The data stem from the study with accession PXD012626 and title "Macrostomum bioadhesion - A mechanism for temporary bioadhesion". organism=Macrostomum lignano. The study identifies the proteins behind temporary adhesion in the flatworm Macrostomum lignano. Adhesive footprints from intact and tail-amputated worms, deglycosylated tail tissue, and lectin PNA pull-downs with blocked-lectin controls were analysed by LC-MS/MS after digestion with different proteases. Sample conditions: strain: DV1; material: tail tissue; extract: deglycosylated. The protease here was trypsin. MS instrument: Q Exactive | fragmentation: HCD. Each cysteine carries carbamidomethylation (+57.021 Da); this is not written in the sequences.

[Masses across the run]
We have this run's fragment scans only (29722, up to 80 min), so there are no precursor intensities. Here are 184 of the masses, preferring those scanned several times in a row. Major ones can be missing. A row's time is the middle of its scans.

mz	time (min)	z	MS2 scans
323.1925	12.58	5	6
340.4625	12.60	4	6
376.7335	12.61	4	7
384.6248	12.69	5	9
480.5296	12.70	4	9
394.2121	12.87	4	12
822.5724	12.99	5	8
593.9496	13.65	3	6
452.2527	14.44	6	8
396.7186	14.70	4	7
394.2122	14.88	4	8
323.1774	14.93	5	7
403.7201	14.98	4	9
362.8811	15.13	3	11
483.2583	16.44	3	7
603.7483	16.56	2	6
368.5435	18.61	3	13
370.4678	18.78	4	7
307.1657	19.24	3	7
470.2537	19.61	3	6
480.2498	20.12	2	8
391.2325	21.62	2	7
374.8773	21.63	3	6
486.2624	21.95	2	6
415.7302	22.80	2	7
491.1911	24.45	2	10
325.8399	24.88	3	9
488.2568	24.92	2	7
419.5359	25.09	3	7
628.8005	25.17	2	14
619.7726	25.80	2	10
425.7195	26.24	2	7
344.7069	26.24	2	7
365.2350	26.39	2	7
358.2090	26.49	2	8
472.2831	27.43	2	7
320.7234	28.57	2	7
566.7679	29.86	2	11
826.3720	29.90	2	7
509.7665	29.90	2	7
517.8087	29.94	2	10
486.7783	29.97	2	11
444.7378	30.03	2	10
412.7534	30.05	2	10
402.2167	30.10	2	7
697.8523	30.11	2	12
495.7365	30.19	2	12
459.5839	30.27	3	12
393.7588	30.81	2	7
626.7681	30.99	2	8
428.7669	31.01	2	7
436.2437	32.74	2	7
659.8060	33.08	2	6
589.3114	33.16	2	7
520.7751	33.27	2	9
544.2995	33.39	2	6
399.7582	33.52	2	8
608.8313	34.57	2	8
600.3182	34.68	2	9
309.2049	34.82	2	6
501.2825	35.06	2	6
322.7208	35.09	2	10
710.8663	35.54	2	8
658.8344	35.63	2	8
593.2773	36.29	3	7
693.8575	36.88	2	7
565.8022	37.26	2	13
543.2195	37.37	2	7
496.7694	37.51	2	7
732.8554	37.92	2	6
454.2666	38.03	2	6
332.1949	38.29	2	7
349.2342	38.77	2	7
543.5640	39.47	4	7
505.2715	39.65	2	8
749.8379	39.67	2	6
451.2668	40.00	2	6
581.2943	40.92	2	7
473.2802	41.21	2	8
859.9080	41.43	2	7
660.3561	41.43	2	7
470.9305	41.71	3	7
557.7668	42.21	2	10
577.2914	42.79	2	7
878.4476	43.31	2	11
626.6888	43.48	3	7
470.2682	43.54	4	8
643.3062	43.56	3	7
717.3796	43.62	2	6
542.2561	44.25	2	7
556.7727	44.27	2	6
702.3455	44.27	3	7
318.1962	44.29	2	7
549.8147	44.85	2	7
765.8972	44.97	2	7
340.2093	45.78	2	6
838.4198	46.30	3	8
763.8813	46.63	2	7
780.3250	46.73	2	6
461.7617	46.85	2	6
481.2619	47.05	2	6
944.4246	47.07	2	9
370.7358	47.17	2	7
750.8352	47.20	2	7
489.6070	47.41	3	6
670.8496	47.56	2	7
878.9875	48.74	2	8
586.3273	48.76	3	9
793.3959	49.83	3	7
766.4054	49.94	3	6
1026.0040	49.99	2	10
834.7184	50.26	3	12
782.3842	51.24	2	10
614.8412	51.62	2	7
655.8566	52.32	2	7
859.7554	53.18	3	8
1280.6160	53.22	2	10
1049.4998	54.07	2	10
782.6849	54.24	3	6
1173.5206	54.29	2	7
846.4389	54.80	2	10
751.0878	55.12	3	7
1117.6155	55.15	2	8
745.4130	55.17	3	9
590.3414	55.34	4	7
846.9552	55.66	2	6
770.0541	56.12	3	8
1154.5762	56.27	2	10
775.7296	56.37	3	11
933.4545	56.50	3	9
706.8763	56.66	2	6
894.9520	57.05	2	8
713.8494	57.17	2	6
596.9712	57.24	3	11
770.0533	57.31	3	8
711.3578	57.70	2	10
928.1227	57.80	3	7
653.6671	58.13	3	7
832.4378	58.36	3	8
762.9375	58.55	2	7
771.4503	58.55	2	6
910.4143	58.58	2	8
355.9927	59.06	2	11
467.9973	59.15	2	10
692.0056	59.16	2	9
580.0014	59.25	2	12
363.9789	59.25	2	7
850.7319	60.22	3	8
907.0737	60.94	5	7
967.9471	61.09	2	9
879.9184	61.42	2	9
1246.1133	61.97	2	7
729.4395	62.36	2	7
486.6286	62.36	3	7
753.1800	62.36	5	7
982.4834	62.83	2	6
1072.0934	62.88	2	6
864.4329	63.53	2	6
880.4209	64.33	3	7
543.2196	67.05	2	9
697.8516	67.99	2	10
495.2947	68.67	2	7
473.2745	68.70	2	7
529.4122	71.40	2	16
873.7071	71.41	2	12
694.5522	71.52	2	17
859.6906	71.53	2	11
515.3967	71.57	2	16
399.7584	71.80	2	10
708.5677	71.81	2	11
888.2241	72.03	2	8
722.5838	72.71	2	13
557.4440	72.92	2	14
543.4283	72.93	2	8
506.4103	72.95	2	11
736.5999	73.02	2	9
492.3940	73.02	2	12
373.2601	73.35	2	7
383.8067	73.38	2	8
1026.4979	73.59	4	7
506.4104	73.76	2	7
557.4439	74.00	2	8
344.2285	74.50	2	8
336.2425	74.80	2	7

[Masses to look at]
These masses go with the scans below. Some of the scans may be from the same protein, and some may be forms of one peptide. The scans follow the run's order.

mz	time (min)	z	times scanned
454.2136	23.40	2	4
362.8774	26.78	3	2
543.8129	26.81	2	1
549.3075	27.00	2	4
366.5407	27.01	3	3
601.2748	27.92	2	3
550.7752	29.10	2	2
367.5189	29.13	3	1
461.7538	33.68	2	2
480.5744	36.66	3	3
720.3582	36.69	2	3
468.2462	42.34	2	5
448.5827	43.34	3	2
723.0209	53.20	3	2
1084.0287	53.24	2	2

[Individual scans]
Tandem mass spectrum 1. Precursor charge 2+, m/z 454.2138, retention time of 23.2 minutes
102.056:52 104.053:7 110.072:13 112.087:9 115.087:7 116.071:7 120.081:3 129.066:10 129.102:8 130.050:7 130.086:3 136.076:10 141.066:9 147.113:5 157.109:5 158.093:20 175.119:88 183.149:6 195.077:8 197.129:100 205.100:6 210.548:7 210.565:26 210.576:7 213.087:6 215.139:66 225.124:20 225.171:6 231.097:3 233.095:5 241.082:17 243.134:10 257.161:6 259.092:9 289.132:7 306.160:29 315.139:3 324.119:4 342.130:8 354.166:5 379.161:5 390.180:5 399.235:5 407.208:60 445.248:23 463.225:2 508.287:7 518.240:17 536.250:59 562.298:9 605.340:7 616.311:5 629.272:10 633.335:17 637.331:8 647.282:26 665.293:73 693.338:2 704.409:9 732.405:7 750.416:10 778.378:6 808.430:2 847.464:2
Top candidate: ELEETMR
How sure: 0.99
Could also be: none
From: IF rod domain-containing protein (BOX15_Mlig002432g2, A0A267DRI3)
Identified fragments: 175.119 is y1; 306.160 is y2; 407.208 is y3; 536.250 is y4; 665.293 is y5; 778.378 is y6; 243.134 is b2; 157.109 is y1-H2O; 158.093 is y1-NH3; 289.132 is y2-NH3; 390.180 is y3-NH3; 518.240 is y4-H2O; 647.282 is y5-H2O; 225.124 is b2-H2O; 354.166 is b3-H2O; 102.056 is a1; 215.139 is a2; 205.100 is internal-TM-CO; 213.087 is internal-ET-H2O; 231.097 is internal-ET; 233.095 is internal-TM; 241.082 is internal-EE-H2O; 259.092 is internal-EE; 104.053 is imm. M; 112.087 is imm. R-NH3
Likely interfering peptide: RLEYAVR (2+, m/z 453.76): 399.235 is b3; 508.287 is y4; 562.298 is b4; 633.335 is b5; 637.331 is y5; 732.405 is b6; 750.416 is y6

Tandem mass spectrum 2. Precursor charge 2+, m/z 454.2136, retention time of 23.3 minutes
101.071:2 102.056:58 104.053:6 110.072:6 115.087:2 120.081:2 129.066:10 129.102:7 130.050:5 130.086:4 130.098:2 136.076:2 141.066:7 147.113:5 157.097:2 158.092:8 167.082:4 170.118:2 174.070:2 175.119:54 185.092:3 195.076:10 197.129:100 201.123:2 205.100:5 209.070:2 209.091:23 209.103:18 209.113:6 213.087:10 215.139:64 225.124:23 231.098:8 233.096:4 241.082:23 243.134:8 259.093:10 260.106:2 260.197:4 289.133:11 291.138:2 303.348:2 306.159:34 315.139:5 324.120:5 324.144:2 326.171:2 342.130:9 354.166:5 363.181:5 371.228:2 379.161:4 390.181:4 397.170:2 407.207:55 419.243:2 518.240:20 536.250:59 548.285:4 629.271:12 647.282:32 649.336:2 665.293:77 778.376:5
The same precursor as scan 1 and at about the same time. Shared peaks include scan 1's b2, y1, y2, y3, y4, y5 and y6.
Top candidate: ELEETMR
How sure: 0.99
Could also be: none
From: IF rod domain-containing protein (BOX15_Mlig002432g2, A0A267DRI3)
Identified fragments: 175.119 is y1; 306.159 is y2; 407.207 is y3; 536.250 is y4; 665.293 is y5; 778.376 is y6; 243.134 is b2; 158.092 is y1-NH3; 289.133 is y2-NH3; 390.181 is y3-NH3; 518.240 is y4-H2O; 647.282 is y5-H2O; 324.144 is y5-H2O 2+; 225.124 is b2-H2O; 354.166 is b3-H2O; 102.056 is a1; 215.139 is a2; 205.100 is internal-TM-CO; 213.087 is internal-ET-H2O; 231.098 is internal-ET; 233.096 is internal-TM; 241.082 is internal-EE-H2O; 259.093 is internal-EE; 104.053 is imm. M

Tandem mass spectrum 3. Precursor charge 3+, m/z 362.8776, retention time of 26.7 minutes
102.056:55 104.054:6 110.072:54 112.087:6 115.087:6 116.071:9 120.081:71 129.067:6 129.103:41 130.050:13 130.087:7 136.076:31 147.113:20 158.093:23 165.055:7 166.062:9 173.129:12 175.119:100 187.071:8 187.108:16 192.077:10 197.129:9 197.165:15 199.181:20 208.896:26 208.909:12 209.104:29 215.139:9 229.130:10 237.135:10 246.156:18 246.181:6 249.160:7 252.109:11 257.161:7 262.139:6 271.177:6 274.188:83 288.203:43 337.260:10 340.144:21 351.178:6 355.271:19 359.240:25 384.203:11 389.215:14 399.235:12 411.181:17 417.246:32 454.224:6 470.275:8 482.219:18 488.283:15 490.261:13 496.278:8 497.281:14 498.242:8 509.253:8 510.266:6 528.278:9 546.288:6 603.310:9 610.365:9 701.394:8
Top candidate: KLLEGEEIR
How sure: 0.99
Could also be: none
From: IF rod domain-containing protein (BOX15_Mlig002432g2, A0A267DRI3)
Identified fragments: 175.119 is y1; 288.203 is y2; 417.246 is y3; 546.288 is y4; 603.310 is y5; 355.271 is b3; 158.093 is y1-NH3; 271.177 is y2-NH3; 399.235 is y3-H2O; 528.278 is y4-H2O; 337.260 is b3-H2O; 102.056 is imm. E; 112.087 is imm. R-NH3

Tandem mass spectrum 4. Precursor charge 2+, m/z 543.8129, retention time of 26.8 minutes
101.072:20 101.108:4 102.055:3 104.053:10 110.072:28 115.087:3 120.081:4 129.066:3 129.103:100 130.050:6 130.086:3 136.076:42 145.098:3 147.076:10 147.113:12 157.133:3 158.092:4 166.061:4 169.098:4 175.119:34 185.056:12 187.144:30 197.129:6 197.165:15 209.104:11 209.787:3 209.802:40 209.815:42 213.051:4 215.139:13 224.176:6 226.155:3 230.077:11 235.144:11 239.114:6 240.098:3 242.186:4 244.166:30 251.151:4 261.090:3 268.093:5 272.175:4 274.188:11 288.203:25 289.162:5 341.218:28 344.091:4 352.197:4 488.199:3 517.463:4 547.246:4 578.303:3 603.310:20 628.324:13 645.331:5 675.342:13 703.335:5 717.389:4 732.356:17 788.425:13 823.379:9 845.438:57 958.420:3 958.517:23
Same neutral mass as scan 3, at another charge and at about the same time. Shared peaks include that scan's y1, y2 and y5.
Top candidate: KLLEGEEIR
How sure: 0.99
Could also be: none
From: IF rod domain-containing protein (BOX15_Mlig002432g2, A0A267DRI3)
Identified fragments: 175.119 is y1; 288.203 is y2; 603.310 is y5; 732.356 is y6; 845.438 is y7; 958.517 is y8; 242.186 is b2; 158.092 is y1-NH3; 224.176 is b2-H2O; 101.108 is a1; 102.055 is imm. E

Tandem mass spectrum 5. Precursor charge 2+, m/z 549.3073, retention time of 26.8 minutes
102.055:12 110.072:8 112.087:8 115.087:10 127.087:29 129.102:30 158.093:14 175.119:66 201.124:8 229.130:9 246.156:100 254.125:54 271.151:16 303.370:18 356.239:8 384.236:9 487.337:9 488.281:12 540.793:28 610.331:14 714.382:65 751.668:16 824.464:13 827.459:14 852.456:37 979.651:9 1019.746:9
Top candidate: NRIPELEAR
How sure: 0.99
Could also be: none
From: IF rod domain-containing protein (BOX15_Mlig002432g2, A0A267DRI3)
Identified fragments: 175.119 is y1; 246.156 is y2; 488.281 is y4; 714.382 is y6; 827.459 is y7; 271.151 is b2; 384.236 is b3; 610.331 is b5; 852.456 is b7; 158.093 is y1-NH3; 229.130 is y2-NH3; 254.125 is b2-NH3; 356.239 is a3; 824.464 is a7; 540.793 is parent-NH3 2+; 102.055 is imm. E; 112.087 is imm. R-NH3

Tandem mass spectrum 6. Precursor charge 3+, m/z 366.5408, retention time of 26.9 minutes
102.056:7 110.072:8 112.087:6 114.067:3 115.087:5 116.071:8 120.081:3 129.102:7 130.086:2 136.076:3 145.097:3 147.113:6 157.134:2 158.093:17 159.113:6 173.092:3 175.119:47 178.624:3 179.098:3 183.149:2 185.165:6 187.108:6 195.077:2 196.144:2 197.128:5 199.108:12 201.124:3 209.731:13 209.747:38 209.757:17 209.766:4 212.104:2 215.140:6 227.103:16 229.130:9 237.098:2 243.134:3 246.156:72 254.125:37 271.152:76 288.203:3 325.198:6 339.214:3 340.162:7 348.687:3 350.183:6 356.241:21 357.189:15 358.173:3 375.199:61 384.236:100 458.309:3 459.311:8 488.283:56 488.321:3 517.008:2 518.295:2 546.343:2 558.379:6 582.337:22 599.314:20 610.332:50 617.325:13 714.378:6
Same neutral mass as scan 5, in a different charge state and at about the same time. Recurring here: scan 5's b2, b3, b5, y1, y2, y4 and y6.
Top candidate: NRIPELEAR
How sure: 0.99
Could also be: none
From: IF rod domain-containing protein (BOX15_Mlig002432g2, A0A267DRI3)
Identified fragments: 175.119 is y1; 246.156 is y2; 375.199 is y3; 488.283 is y4; 617.325 is y5; 714.378 is y6; 271.152 is b2; 384.236 is b3; 610.332 is b5; 158.093 is y1-NH3; 229.130 is y2-NH3; 357.189 is y3-H2O; 358.173 is y3-NH3; 179.098 is y3-H2O 2+; 599.314 is y5-H2O; 348.687 is y6-H2O 2+; 254.125 is b2-NH3; 356.241 is a3; 582.337 is a5; 199.108 is internal-PE-CO; 215.140 is internal-EL-CO; 227.103 is internal-PE; 243.134 is internal-EL; 102.056 is imm. E; 112.087 is imm. R-NH3

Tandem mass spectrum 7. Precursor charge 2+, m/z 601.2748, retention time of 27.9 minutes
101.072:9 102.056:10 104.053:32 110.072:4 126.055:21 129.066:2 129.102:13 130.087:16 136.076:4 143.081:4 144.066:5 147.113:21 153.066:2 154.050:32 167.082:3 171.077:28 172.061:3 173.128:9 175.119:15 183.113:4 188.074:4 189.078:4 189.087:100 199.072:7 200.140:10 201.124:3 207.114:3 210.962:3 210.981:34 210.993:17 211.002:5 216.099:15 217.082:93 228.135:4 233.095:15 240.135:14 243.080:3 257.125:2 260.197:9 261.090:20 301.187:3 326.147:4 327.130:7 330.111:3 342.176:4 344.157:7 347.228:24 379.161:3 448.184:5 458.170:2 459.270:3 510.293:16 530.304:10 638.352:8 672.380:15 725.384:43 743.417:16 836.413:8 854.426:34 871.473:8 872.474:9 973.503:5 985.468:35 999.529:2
Top candidate: SEMESQYSIK
How sure: 0.99
Could also be: none
From: IF rod domain-containing protein (BOX15_Mlig002432g2, A0A267DRI3)
Identified fragments: 147.113 is y1; 260.197 is y2; 347.228 is y3; 510.293 is y4; 638.352 is y5; 725.384 is y6; 854.426 is y7; 985.468 is y8; 217.082 is b2; 129.102 is y1-H2O; 130.087 is y1-NH3; 836.413 is y7-H2O; 199.072 is b2-H2O; 330.111 is b3-H2O; 189.087 is a2; 173.128 is internal-SI-CO; 183.113 is internal-SI-H2O; 201.124 is internal-SI; 216.099 is internal-SQ; 233.095 is internal-EM-CO; 243.080 is internal-EM-H2O; 261.090 is internal-EM; 379.161 is internal-SQY; 101.072 is imm. Q; 102.056 is imm. E; 104.053 is imm. M; 136.076 is imm. Y

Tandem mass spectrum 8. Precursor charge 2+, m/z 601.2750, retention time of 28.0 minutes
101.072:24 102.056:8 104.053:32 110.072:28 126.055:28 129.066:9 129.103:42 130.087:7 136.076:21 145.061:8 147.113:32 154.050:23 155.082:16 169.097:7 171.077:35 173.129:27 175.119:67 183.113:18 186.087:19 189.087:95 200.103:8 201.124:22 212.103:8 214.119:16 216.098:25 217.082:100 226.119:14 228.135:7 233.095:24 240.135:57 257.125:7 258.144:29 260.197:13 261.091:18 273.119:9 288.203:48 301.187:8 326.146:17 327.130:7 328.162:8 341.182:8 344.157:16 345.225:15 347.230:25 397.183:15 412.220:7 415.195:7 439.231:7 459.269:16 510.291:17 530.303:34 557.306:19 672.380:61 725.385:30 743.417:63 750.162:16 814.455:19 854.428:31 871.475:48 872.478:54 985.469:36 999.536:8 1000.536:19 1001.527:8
Same precursor as scan 7 and at about the same time. Shared peaks include that scan's b2, y1, y2, y3, y4, y6, y7 and y8.
Top candidate: SEMESQYSIK
How sure: 0.99
Could also be: none
From: IF rod domain-containing protein (BOX15_Mlig002432g2, A0A267DRI3)
Identified fragments: 147.113 is y1; 260.197 is y2; 347.230 is y3; 510.291 is y4; 725.385 is y6; 854.428 is y7; 985.469 is y8; 217.082 is b2; 129.103 is y1-H2O; 130.087 is y1-NH3; 189.087 is a2; 101.072 is imm. Q; 102.056 is imm. E; 104.053 is imm. M; 136.076 is imm. Y

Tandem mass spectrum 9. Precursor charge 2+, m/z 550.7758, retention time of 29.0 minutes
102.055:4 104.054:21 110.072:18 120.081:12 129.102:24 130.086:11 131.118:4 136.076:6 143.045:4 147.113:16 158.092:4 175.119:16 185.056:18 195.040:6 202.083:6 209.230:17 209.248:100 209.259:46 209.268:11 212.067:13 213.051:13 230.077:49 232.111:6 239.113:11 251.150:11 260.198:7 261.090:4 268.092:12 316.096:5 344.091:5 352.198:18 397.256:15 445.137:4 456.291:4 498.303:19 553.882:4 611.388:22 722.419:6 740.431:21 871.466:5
Top candidate: DNMELTHLK
How sure: 0.99
Could also be: none
From: IF rod domain-containing protein (BOX15_Mlig002432g2, A0A267DRI3)
Identified fragments: 147.113 is y1; 260.198 is y2; 397.256 is y3; 498.303 is y4; 611.388 is y5; 740.431 is y6; 871.466 is y7; 230.077 is b2; 129.102 is y1-H2O; 130.086 is y1-NH3; 722.419 is y6-H2O; 212.067 is b2-H2O; 213.051 is b2-NH3; 344.091 is b3-NH3; 202.083 is a2; 239.113 is internal-TH; 251.150 is internal-HL; 261.090 is internal-ME; 352.198 is internal-LTH; 102.055 is imm. E; 104.054 is imm. M; 110.072 is imm. H

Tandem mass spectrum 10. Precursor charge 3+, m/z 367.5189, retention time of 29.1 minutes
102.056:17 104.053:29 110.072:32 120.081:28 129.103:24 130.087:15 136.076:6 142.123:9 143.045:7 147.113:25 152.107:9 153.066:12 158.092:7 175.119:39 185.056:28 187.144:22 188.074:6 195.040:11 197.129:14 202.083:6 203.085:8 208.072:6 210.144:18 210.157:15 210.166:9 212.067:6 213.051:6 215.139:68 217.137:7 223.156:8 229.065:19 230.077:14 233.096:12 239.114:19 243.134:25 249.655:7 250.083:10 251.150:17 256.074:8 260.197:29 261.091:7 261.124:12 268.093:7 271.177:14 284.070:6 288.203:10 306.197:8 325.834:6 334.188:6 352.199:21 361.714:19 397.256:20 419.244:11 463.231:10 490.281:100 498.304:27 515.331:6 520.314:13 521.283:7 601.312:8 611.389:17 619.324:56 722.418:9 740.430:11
Same neutral mass as scan 9, in a different charge state and at about the same time. Recurring here: scan 9's b2, y1, y2, y3, y4, y5 and y6.
Top candidate: DNMELTHLK
How sure: 0.99
Could also be: none
From: IF rod domain-containing protein (BOX15_Mlig002432g2, A0A267DRI3)
Identified fragments: 147.113 is y1; 260.197 is y2; 397.256 is y3; 498.304 is y4; 249.655 is y4 2+; 611.389 is y5; 306.197 is y5 2+; 740.430 is y6; 230.077 is b2; 129.103 is y1-H2O; 130.087 is y1-NH3; 722.418 is y6-H2O; 361.714 is y6-H2O 2+; 212.067 is b2-H2O; 213.051 is b2-NH3; 202.083 is a2; 334.188 is internal-LTH-H2O; 352.199 is internal-LTH; 102.056 is imm. E; 104.053 is imm. M; 110.072 is imm. H

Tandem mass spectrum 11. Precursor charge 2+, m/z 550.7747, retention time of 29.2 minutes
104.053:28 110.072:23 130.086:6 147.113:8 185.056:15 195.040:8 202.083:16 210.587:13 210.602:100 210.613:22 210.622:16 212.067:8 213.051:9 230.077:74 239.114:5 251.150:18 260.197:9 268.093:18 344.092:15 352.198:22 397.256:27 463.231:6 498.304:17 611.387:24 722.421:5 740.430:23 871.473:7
The same neutral mass as scan 10, at another charge and at about the same time. Shared peaks include scan 10's b2, y1, y2, y3, y4, y5 and y6.
Top candidate: DNMELTHLK
How sure: 0.99
Could also be: none
From: IF rod domain-containing protein (BOX15_Mlig002432g2, A0A267DRI3)
Identified fragments: 147.113 is y1; 260.197 is y2; 397.256 is y3; 498.304 is y4; 611.387 is y5; 740.430 is y6; 871.473 is y7; 230.077 is b2; 130.086 is y1-NH3; 722.421 is y6-H2O; 212.067 is b2-H2O; 213.051 is b2-NH3; 344.092 is b3-NH3; 202.083 is a2; 239.114 is internal-TH; 251.150 is internal-HL; 352.198 is internal-LTH; 104.053 is imm. M; 110.072 is imm. H

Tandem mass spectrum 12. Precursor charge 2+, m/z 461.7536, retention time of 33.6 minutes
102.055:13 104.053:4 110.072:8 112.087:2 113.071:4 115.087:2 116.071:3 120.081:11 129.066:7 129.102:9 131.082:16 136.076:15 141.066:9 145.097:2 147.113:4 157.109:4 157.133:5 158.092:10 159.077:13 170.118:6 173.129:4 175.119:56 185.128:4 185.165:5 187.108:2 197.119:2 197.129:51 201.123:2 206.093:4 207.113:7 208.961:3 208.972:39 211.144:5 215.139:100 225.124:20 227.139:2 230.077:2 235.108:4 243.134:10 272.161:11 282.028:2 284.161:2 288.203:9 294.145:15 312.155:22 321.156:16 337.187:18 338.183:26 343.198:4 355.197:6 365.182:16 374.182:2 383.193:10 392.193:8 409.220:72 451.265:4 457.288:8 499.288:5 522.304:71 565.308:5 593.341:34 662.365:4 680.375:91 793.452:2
Top candidate: ELSALAYR
How sure: 0.99
Could also be: none
From: IF rod domain-containing protein (BOX15_Mlig002432g2, A0A267DRI3)
Identified fragments: 175.119 is y1; 338.183 is y2; 409.220 is y3; 522.304 is y4; 593.341 is y5; 680.375 is y6; 793.452 is y7; 243.134 is b2; 157.109 is y1-H2O; 158.092 is y1-NH3; 321.156 is y2-NH3; 392.193 is y3-NH3; 662.365 is y6-H2O; 225.124 is b2-H2O; 312.155 is b3-H2O; 383.193 is b4-H2O; 102.055 is a1; 215.139 is a2; 131.082 is internal-SA-CO; 141.066 is internal-SA-H2O; 157.133 is internal-AL-CO; 159.077 is internal-SA; 173.129 is internal-LS-CO; 185.128 is internal-AL; 201.123 is internal-LS; 207.113 is internal-AY-CO; 235.108 is internal-AY; 272.161 is internal-LSA; 343.198 is internal-SALA; 112.087 is imm. R-NH3; 136.076 is imm. Y

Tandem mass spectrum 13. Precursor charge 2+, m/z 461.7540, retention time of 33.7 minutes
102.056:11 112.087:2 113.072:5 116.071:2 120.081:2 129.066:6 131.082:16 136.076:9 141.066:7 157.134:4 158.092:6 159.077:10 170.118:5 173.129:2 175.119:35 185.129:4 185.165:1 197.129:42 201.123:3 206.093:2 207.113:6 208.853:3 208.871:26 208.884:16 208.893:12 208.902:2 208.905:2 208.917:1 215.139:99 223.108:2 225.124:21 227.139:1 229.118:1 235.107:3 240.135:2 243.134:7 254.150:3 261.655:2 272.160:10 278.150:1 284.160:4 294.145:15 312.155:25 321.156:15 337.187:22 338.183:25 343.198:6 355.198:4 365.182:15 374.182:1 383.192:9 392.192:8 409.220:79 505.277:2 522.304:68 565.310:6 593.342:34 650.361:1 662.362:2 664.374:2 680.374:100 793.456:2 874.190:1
Same precursor as scan 12 and at about the same time. Shared peaks include scan 12's b2, y1, y2, y3, y4, y5, y6 and y7.
Top candidate: ELSALAYR
How sure: 0.99
Could also be: none
From: IF rod domain-containing protein (BOX15_Mlig002432g2, A0A267DRI3)
Identified fragments: 175.119 is y1; 338.183 is y2; 409.220 is y3; 522.304 is y4; 261.655 is y4 2+; 593.342 is y5; 680.374 is y6; 793.456 is y7; 243.134 is b2; 158.092 is y1-NH3; 321.156 is y2-NH3; 392.192 is y3-NH3; 505.277 is y4-NH3; 662.362 is y6-H2O; 225.124 is b2-H2O; 312.155 is b3-H2O; 383.192 is b4-H2O; 102.056 is a1; 215.139 is a2; 131.082 is internal-SA-CO; 141.066 is internal-SA-H2O; 157.134 is internal-AL-CO; 159.077 is internal-SA; 173.129 is internal-LS-CO; 185.129 is internal-AL; 201.123 is internal-LS; 207.113 is internal-AY-CO; 235.107 is internal-AY; 254.150 is internal-LSA-H2O; 272.160 is internal-LSA; 343.198 is internal-SALA; 112.087 is imm. R-NH3; 136.076 is imm. Y

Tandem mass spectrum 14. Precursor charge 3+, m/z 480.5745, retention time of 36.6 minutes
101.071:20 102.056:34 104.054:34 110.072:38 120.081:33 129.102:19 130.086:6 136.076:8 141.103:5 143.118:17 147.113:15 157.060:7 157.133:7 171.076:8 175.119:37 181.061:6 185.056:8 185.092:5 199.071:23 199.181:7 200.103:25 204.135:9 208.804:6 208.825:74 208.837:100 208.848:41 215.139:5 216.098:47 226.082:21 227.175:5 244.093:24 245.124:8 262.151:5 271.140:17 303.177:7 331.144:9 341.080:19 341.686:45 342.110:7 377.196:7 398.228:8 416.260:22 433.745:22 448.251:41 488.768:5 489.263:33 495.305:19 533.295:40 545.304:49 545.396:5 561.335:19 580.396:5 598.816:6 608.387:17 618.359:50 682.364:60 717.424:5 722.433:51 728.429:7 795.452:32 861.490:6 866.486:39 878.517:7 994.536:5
Top candidate: NEMAQALHEIQR
How sure: 0.99
Could also be: none
From: IF rod domain-containing protein (BOX15_Mlig002432g2, A0A267DRI3)
Identified fragments: 175.119 is y1; 303.177 is y2; 416.260 is y3; 545.304 is y4; 682.364 is y5; 341.686 is y5 2+; 795.452 is y6; 398.228 is y6 2+; 866.486 is y7; 433.745 is y7 2+; 994.536 is y8; 533.295 is y9 2+; 598.816 is y10 2+; 244.093 is b2; 488.768 is y8-H2O 2+; 489.263 is y8-NH3 2+; 226.082 is b2-H2O; 216.098 is a2; 200.103 is internal-AQ; 271.140 is internal-AQA; 331.144 is internal-MAQ; 101.071 is imm. Q; 102.056 is imm. E; 104.054 is imm. M; 110.072 is imm. H

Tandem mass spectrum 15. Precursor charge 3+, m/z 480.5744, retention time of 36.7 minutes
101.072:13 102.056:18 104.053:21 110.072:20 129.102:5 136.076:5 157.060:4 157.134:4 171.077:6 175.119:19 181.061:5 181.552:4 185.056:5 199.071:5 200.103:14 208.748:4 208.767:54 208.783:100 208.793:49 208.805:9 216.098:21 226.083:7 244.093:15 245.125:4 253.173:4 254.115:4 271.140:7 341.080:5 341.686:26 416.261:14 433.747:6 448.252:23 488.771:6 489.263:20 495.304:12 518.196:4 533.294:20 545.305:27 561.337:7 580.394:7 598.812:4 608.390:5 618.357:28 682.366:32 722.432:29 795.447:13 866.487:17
Same precursor as scan 14 and at about the same time. Shared peaks include scan 14's y4, y5, y5 2+, y6, y7, y7 2+, y9 2+ and y10 2+.
Top candidate: NEMAQALHEIQR
How sure: 0.99
Could also be: none
From: IF rod domain-containing protein (BOX15_Mlig002432g2, A0A267DRI3)
Identified fragments: 175.119 is y1; 416.261 is y3; 545.305 is y4; 682.366 is y5; 341.686 is y5 2+; 795.447 is y6; 866.487 is y7; 433.747 is y7 2+; 533.294 is y9 2+; 598.812 is y10 2+; 244.093 is b2; 488.771 is y8-H2O 2+; 489.263 is y8-NH3 2+; 226.083 is b2-H2O; 216.098 is a2; 271.140 is internal-AQA; 101.072 is imm. Q; 102.056 is imm. E; 104.053 is imm. M; 110.072 is imm. H

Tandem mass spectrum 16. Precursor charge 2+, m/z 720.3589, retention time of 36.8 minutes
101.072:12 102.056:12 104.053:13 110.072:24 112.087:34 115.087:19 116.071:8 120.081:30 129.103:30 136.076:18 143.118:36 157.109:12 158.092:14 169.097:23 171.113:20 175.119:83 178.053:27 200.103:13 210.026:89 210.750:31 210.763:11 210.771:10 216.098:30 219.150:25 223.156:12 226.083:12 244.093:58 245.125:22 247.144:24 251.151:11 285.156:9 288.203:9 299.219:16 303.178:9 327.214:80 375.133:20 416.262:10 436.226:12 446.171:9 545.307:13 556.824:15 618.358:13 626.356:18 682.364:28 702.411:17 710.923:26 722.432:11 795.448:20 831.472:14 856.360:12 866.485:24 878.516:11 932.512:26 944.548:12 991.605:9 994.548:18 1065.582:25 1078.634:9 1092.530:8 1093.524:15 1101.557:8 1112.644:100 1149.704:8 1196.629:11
Same neutral mass as scan 14, at another charge and at about the same time. Shared peaks include that scan's y1, y2, y3, y4, y5, y6, y7 and y8.
Top candidate: NEMAQALHEIQR
How sure: 0.99
Could also be: none
From: IF rod domain-containing protein (BOX15_Mlig002432g2, A0A267DRI3)
Identified fragments: 175.119 is y1; 303.178 is y2; 416.262 is y3; 545.307 is y4; 682.364 is y5; 795.448 is y6; 866.485 is y7; 994.548 is y8; 1065.582 is y9; 1196.629 is y10; 244.093 is b2; 375.133 is b3; 446.171 is b4; 157.109 is y1-H2O; 158.092 is y1-NH3; 226.083 is b2-H2O; 216.098 is a2; 101.072 is imm. Q; 102.056 is imm. E; 104.053 is imm. M; 110.072 is imm. H; 112.087 is imm. R-NH3

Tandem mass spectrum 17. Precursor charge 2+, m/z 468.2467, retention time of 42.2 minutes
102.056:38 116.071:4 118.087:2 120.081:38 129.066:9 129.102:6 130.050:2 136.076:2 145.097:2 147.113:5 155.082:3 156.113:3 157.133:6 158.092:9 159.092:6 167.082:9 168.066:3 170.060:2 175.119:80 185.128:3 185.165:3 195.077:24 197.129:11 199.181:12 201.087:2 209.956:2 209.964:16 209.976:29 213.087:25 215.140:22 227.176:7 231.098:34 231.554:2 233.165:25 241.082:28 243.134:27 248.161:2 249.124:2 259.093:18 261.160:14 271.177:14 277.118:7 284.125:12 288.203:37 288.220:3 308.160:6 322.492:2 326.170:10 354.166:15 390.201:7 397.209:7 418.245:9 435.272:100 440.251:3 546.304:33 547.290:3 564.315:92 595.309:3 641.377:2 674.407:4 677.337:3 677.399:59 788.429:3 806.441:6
Top candidate: EELEFLR
How sure: 0.99
Could also be: none
From: IF rod domain-containing protein (BOX15_Mlig002432g2, A0A267DRI3)
Identified fragments: 175.119 is y1; 288.203 is y2; 435.272 is y3; 564.315 is y4; 677.399 is y5; 806.441 is y6; 259.093 is b2; 158.092 is y1-NH3; 271.177 is y2-NH3; 418.245 is y3-NH3; 546.304 is y4-H2O; 547.290 is y4-NH3; 788.429 is y6-H2O; 241.082 is b2-H2O; 354.166 is b3-H2O; 102.056 is a1; 231.098 is a2; 215.140 is internal-EL-CO; 233.165 is internal-FL-CO; 243.134 is internal-EL; 249.124 is internal-EF-CO; 261.160 is internal-FL; 277.118 is internal-EF; 390.201 is internal-LEF; 120.081 is imm. F

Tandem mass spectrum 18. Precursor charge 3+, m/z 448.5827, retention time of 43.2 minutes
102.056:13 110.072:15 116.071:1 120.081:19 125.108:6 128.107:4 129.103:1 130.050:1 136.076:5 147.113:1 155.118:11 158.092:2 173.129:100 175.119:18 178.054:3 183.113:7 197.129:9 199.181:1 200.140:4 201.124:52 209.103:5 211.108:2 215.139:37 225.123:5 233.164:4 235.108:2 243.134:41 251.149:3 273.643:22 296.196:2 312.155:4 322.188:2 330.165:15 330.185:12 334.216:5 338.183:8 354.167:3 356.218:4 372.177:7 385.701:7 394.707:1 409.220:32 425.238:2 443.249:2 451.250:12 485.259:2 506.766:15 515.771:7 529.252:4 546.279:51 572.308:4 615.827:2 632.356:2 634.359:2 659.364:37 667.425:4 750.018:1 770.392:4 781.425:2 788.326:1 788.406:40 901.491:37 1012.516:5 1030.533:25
Top candidate: LSLELEIHAYR
How sure: 0.99
Could also be: none
From: IF rod domain-containing protein (BOX15_Mlig002432g2, A0A267DRI3)
Identified fragments: 175.119 is y1; 338.183 is y2; 409.220 is y3; 546.279 is y4; 273.643 is y4 2+; 659.364 is y5; 330.185 is y5 2+; 788.406 is y6; 394.707 is y6 2+; 901.491 is y7; 451.250 is y7 2+; 1030.533 is y8; 515.771 is y8 2+; 572.308 is y9 2+; 615.827 is y10 2+; 201.124 is b2; 443.249 is b4; 158.092 is y1-NH3; 529.252 is y4-NH3; 770.392 is y6-H2O; 385.701 is y6-H2O 2+; 1012.516 is y8-H2O; 506.766 is y8-H2O 2+; 183.113 is b2-H2O; 296.196 is b3-H2O; 425.238 is b4-H2O; 173.129 is a2; 209.103 is internal-HA; 215.139 is internal-LE-CO; 225.123 is internal-LE-H2O; 235.108 is internal-AY; 243.134 is internal-LE; 251.149 is internal-IH; 312.155 is internal-SLE-H2O; 322.188 is internal-IHA; 330.165 is internal-SLE; 354.167 is internal-ELE-H2O; 356.218 is internal-LEL; 372.177 is internal-ELE; 485.259 is internal-LELE; 102.056 is imm. E; 110.072 is imm. H; 136.076 is imm. Y

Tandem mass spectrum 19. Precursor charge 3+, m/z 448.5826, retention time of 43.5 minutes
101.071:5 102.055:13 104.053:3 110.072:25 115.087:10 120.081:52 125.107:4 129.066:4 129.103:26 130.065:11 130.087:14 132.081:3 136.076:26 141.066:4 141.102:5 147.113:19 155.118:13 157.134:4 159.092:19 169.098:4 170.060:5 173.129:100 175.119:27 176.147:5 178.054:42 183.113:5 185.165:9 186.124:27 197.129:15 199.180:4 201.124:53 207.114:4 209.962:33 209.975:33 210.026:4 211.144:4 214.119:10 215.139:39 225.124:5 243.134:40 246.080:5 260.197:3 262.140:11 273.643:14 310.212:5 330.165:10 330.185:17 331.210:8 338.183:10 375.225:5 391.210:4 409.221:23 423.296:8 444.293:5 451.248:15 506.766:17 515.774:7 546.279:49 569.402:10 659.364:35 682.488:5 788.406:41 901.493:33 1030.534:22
Same precursor as scan 18 and at about the same time. Shared peaks include that scan's y4 2+, y5, y5 2+, y6, y7, y7 2+, y8 and y8 2+.
Top candidate: LSLELEIHAYR
How sure: 0.99
Could also be: none
From: IF rod domain-containing protein (BOX15_Mlig002432g2, A0A267DRI3)
Identified fragments: 175.119 is y1; 338.183 is y2; 409.221 is y3; 546.279 is y4; 273.643 is y4 2+; 659.364 is y5; 330.185 is y5 2+; 788.406 is y6; 901.493 is y7; 451.248 is y7 2+; 1030.534 is y8; 515.774 is y8 2+; 201.124 is b2; 391.210 is y3-H2O; 506.766 is y8-H2O 2+; 183.113 is b2-H2O; 173.129 is a2; 215.139 is internal-LE-CO; 225.124 is internal-LE-H2O; 243.134 is internal-LE; 330.165 is internal-SLE; 102.055 is imm. E; 110.072 is imm. H; 136.076 is imm. Y

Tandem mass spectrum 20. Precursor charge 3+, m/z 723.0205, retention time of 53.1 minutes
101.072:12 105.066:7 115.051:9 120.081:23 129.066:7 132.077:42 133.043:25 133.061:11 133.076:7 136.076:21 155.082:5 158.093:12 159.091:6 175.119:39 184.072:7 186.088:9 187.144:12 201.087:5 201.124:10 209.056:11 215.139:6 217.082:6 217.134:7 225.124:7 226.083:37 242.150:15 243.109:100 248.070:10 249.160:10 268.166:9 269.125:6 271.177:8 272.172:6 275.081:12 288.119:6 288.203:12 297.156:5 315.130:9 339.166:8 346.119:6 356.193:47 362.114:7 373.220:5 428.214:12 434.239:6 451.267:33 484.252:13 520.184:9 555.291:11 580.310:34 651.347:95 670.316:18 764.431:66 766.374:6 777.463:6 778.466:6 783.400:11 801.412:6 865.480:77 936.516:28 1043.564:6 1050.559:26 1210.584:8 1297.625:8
Top candidate: NQLQADLSSCNATLAEYLR
How sure: 0.99
Could also be: none
From: IF rod domain-containing protein (BOX15_Mlig002432g2, A0A267DRI3)
Identified fragments: 175.119 is y1; 288.203 is y2; 451.267 is y3; 580.310 is y4; 651.347 is y5; 764.431 is y6; 865.480 is y7; 936.516 is y8; 1050.559 is y9; 1210.584 is y10; 1297.625 is y11; 243.109 is b2; 356.193 is b3; 484.252 is b4; 555.291 is b5; 670.316 is b6; 783.400 is b7; 158.093 is y1-NH3; 271.177 is y2-NH3; 434.239 is y3-NH3; 226.083 is b2-NH3; 339.166 is b3-NH3; 766.374 is b7-NH3; 186.088 is internal-NA; 187.144 is internal-TL-CO; 201.087 is internal-AE; 201.124 is internal-LS; 215.139 is internal-TL; 242.150 is internal-QL; 248.070 is internal-SC; 275.081 is internal-CN; 315.130 is internal-QAD; 346.119 is internal-CNA; 362.114 is internal-SCN; 428.214 is internal-LQAD; 101.072 is imm. Q; 133.043 is imm. C(cam); 136.076 is imm. Y

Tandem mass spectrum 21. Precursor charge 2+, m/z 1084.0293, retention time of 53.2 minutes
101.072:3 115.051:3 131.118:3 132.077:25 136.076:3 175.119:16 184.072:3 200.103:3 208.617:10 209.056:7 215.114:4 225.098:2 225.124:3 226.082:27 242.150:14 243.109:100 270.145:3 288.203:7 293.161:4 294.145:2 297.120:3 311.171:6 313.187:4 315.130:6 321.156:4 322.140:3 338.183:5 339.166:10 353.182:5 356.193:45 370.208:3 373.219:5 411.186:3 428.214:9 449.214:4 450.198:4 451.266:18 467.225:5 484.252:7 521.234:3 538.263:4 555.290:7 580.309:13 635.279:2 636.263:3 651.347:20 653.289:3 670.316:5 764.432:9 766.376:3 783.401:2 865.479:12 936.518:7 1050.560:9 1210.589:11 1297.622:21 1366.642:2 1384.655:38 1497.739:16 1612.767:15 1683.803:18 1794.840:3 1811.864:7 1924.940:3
The same neutral mass as scan 20, at another charge and at about the same time. Shared peaks include scan 20's y4, y5, y6, y7, y8, y9, y10 and y11.
Top candidate: NQLQADLSSCNATLAEYLR
How sure: 0.99
Could also be: none
From: IF rod domain-containing protein (BOX15_Mlig002432g2, A0A267DRI3)
Identified fragments: 175.119 is y1; 288.203 is y2; 451.266 is y3; 580.309 is y4; 651.347 is y5; 764.432 is y6; 865.479 is y7; 936.518 is y8; 1050.560 is y9; 1210.589 is y10; 1297.622 is y11; 1384.655 is y12; 1497.739 is y13; 1612.767 is y14; 1683.803 is y15; 1811.864 is y16; 1924.940 is y17; 243.109 is b2; 356.193 is b3; 484.252 is b4; 555.290 is b5; 670.316 is b6; 783.401 is b7; 1366.642 is y12-H2O; 1794.840 is y16-NH3; 225.098 is b2-H2O; 226.082 is b2-NH3; 338.183 is b3-H2O; 339.166 is b3-NH3; 467.225 is b4-NH3; 538.263 is b5-NH3; 653.289 is b6-NH3; 766.376 is b7-NH3; 215.114 is a2; 200.103 is internal-QA; 242.150 is internal-QL; 313.187 is internal-LQA; 315.130 is internal-QAD; 370.208 is internal-QLQ; 428.214 is internal-LQAD; 101.072 is imm. Q; 136.076 is imm. Y

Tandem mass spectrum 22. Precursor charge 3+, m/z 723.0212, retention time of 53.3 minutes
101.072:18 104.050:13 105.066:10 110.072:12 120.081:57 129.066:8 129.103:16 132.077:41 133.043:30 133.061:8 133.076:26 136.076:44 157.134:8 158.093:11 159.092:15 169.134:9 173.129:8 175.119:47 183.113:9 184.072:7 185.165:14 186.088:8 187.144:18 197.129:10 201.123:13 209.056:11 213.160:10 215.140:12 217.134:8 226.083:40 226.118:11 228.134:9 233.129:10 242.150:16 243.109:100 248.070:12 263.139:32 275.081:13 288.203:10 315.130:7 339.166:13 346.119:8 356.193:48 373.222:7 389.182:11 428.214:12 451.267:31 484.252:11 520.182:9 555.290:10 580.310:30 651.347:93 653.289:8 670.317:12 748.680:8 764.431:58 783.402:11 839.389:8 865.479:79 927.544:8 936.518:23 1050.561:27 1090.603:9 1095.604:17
The same precursor as scan 20 and at about the same time. Recurring here: scan 20's y2, y3, y4, y5, y6, y7, y8 and y9.
Top candidate: NQLQADLSSCNATLAEYLR
How sure: 0.99
Could also be: none
From: IF rod domain-containing protein (BOX15_Mlig002432g2, A0A267DRI3)
Identified fragments: 175.119 is y1; 288.203 is y2; 451.267 is y3; 580.310 is y4; 651.347 is y5; 764.431 is y6; 865.479 is y7; 936.518 is y8; 1050.561 is y9; 243.109 is b2; 356.193 is b3; 484.252 is b4; 555.290 is b5; 670.317 is b6; 783.402 is b7; 158.093 is y1-NH3; 226.083 is b2-NH3; 339.166 is b3-NH3; 653.289 is b6-NH3; 173.129 is internal-LS-CO; 183.113 is internal-LS-H2O; 186.088 is internal-NA; 187.144 is internal-TL-CO; 197.129 is internal-TL-H2O; 201.123 is internal-LS; 215.140 is internal-TL; 242.150 is internal-QL; 248.070 is internal-SC; 275.081 is internal-CN; 315.130 is internal-QAD; 346.119 is internal-CNA; 428.214 is internal-LQAD; 101.072 is imm. Q; 133.043 is imm. C(cam); 136.076 is imm. Y

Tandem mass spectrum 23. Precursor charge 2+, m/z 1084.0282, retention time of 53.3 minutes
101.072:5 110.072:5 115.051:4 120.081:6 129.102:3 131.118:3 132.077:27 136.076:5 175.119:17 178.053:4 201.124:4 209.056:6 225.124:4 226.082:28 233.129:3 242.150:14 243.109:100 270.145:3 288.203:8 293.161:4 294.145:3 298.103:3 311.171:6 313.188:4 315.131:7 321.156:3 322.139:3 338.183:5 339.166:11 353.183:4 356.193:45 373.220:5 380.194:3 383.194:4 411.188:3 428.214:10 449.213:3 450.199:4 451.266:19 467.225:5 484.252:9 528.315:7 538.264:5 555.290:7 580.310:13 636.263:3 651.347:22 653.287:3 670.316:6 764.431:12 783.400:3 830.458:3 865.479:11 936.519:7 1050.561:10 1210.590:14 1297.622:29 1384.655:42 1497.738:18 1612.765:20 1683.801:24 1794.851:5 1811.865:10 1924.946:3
Same neutral mass as scan 22, in a different charge state and at about the same time. The peaks in common include scan 22's y2, y3, y4, y5, y6, y7, y8 and y9.
Top candidate: NQLQADLSSCNATLAEYLR
How sure: 0.99
Could also be: none
From: IF rod domain-containing protein (BOX15_Mlig002432g2, A0A267DRI3)
Identified fragments: 175.119 is y1; 288.203 is y2; 451.266 is y3; 580.310 is y4; 651.347 is y5; 764.431 is y6; 865.479 is y7; 936.519 is y8; 1050.561 is y9; 1210.590 is y10; 1297.622 is y11; 1384.655 is y12; 1497.738 is y13; 1612.765 is y14; 1683.801 is y15; 1811.865 is y16; 1924.946 is y17; 243.109 is b2; 356.193 is b3; 484.252 is b4; 555.290 is b5; 670.316 is b6; 783.400 is b7; 226.082 is b2-NH3; 338.183 is b3-H2O; 339.166 is b3-NH3; 467.225 is b4-NH3; 538.264 is b5-NH3; 653.287 is b6-NH3; 201.124 is internal-LS; 242.150 is internal-QL; 313.188 is internal-LQA; 315.131 is internal-QAD; 428.214 is internal-LQAD; 101.072 is imm. Q; 136.076 is imm. Y

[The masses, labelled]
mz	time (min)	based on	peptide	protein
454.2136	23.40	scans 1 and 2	ELEETMR	IF rod domain-containing protein (A0A267DRI3)
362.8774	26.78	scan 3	KLLEGEEIR	IF rod domain-containing protein (A0A267DRI3)
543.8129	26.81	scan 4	KLLEGEEIR	IF rod domain-containing protein (A0A267DRI3)
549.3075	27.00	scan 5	NRIPELEAR	IF rod domain-containing protein (A0A267DRI3)
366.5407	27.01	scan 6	NRIPELEAR	IF rod domain-containing protein (A0A267DRI3)
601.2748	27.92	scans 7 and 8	SEMESQYSIK	IF rod domain-containing protein (A0A267DRI3)
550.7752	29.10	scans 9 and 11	DNMELTHLK	IF rod domain-containing protein (A0A267DRI3)
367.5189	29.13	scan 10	DNMELTHLK	IF rod domain-containing protein (A0A267DRI3)
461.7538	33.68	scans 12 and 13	ELSALAYR	IF rod domain-containing protein (A0A267DRI3)
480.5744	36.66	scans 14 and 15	NEMAQALHEIQR	IF rod domain-containing protein (A0A267DRI3)
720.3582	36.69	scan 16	NEMAQALHEIQR	IF rod domain-containing protein (A0A267DRI3)
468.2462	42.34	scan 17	EELEFLR	IF rod domain-containing protein (A0A267DRI3)
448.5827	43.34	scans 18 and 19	LSLELEIHAYR	IF rod domain-containing protein (A0A267DRI3)
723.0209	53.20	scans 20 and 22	NQLQADLSSCNATLAEYLR	IF rod domain-containing protein (A0A267DRI3)
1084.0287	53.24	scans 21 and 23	NQLQADLSSCNATLAEYLR	IF rod domain-containing protein (A0A267DRI3)

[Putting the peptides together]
- Scans 1, 2, 3, 4, 5, 6, 7, 8, 9, 10, 11, 12, 13, 14, 15, 16, 17, 18, 19, 20, 21, 22 and 23: 10 peptides of IF rod domain-containing protein (BOX15_Mlig002432g2, A0A267DRI3). These scans cover residues 278-284, 293-300, 312-323, 334-343, 354-362, 377-385, 399-405, 412-430 and 440-459 of its 641 residues.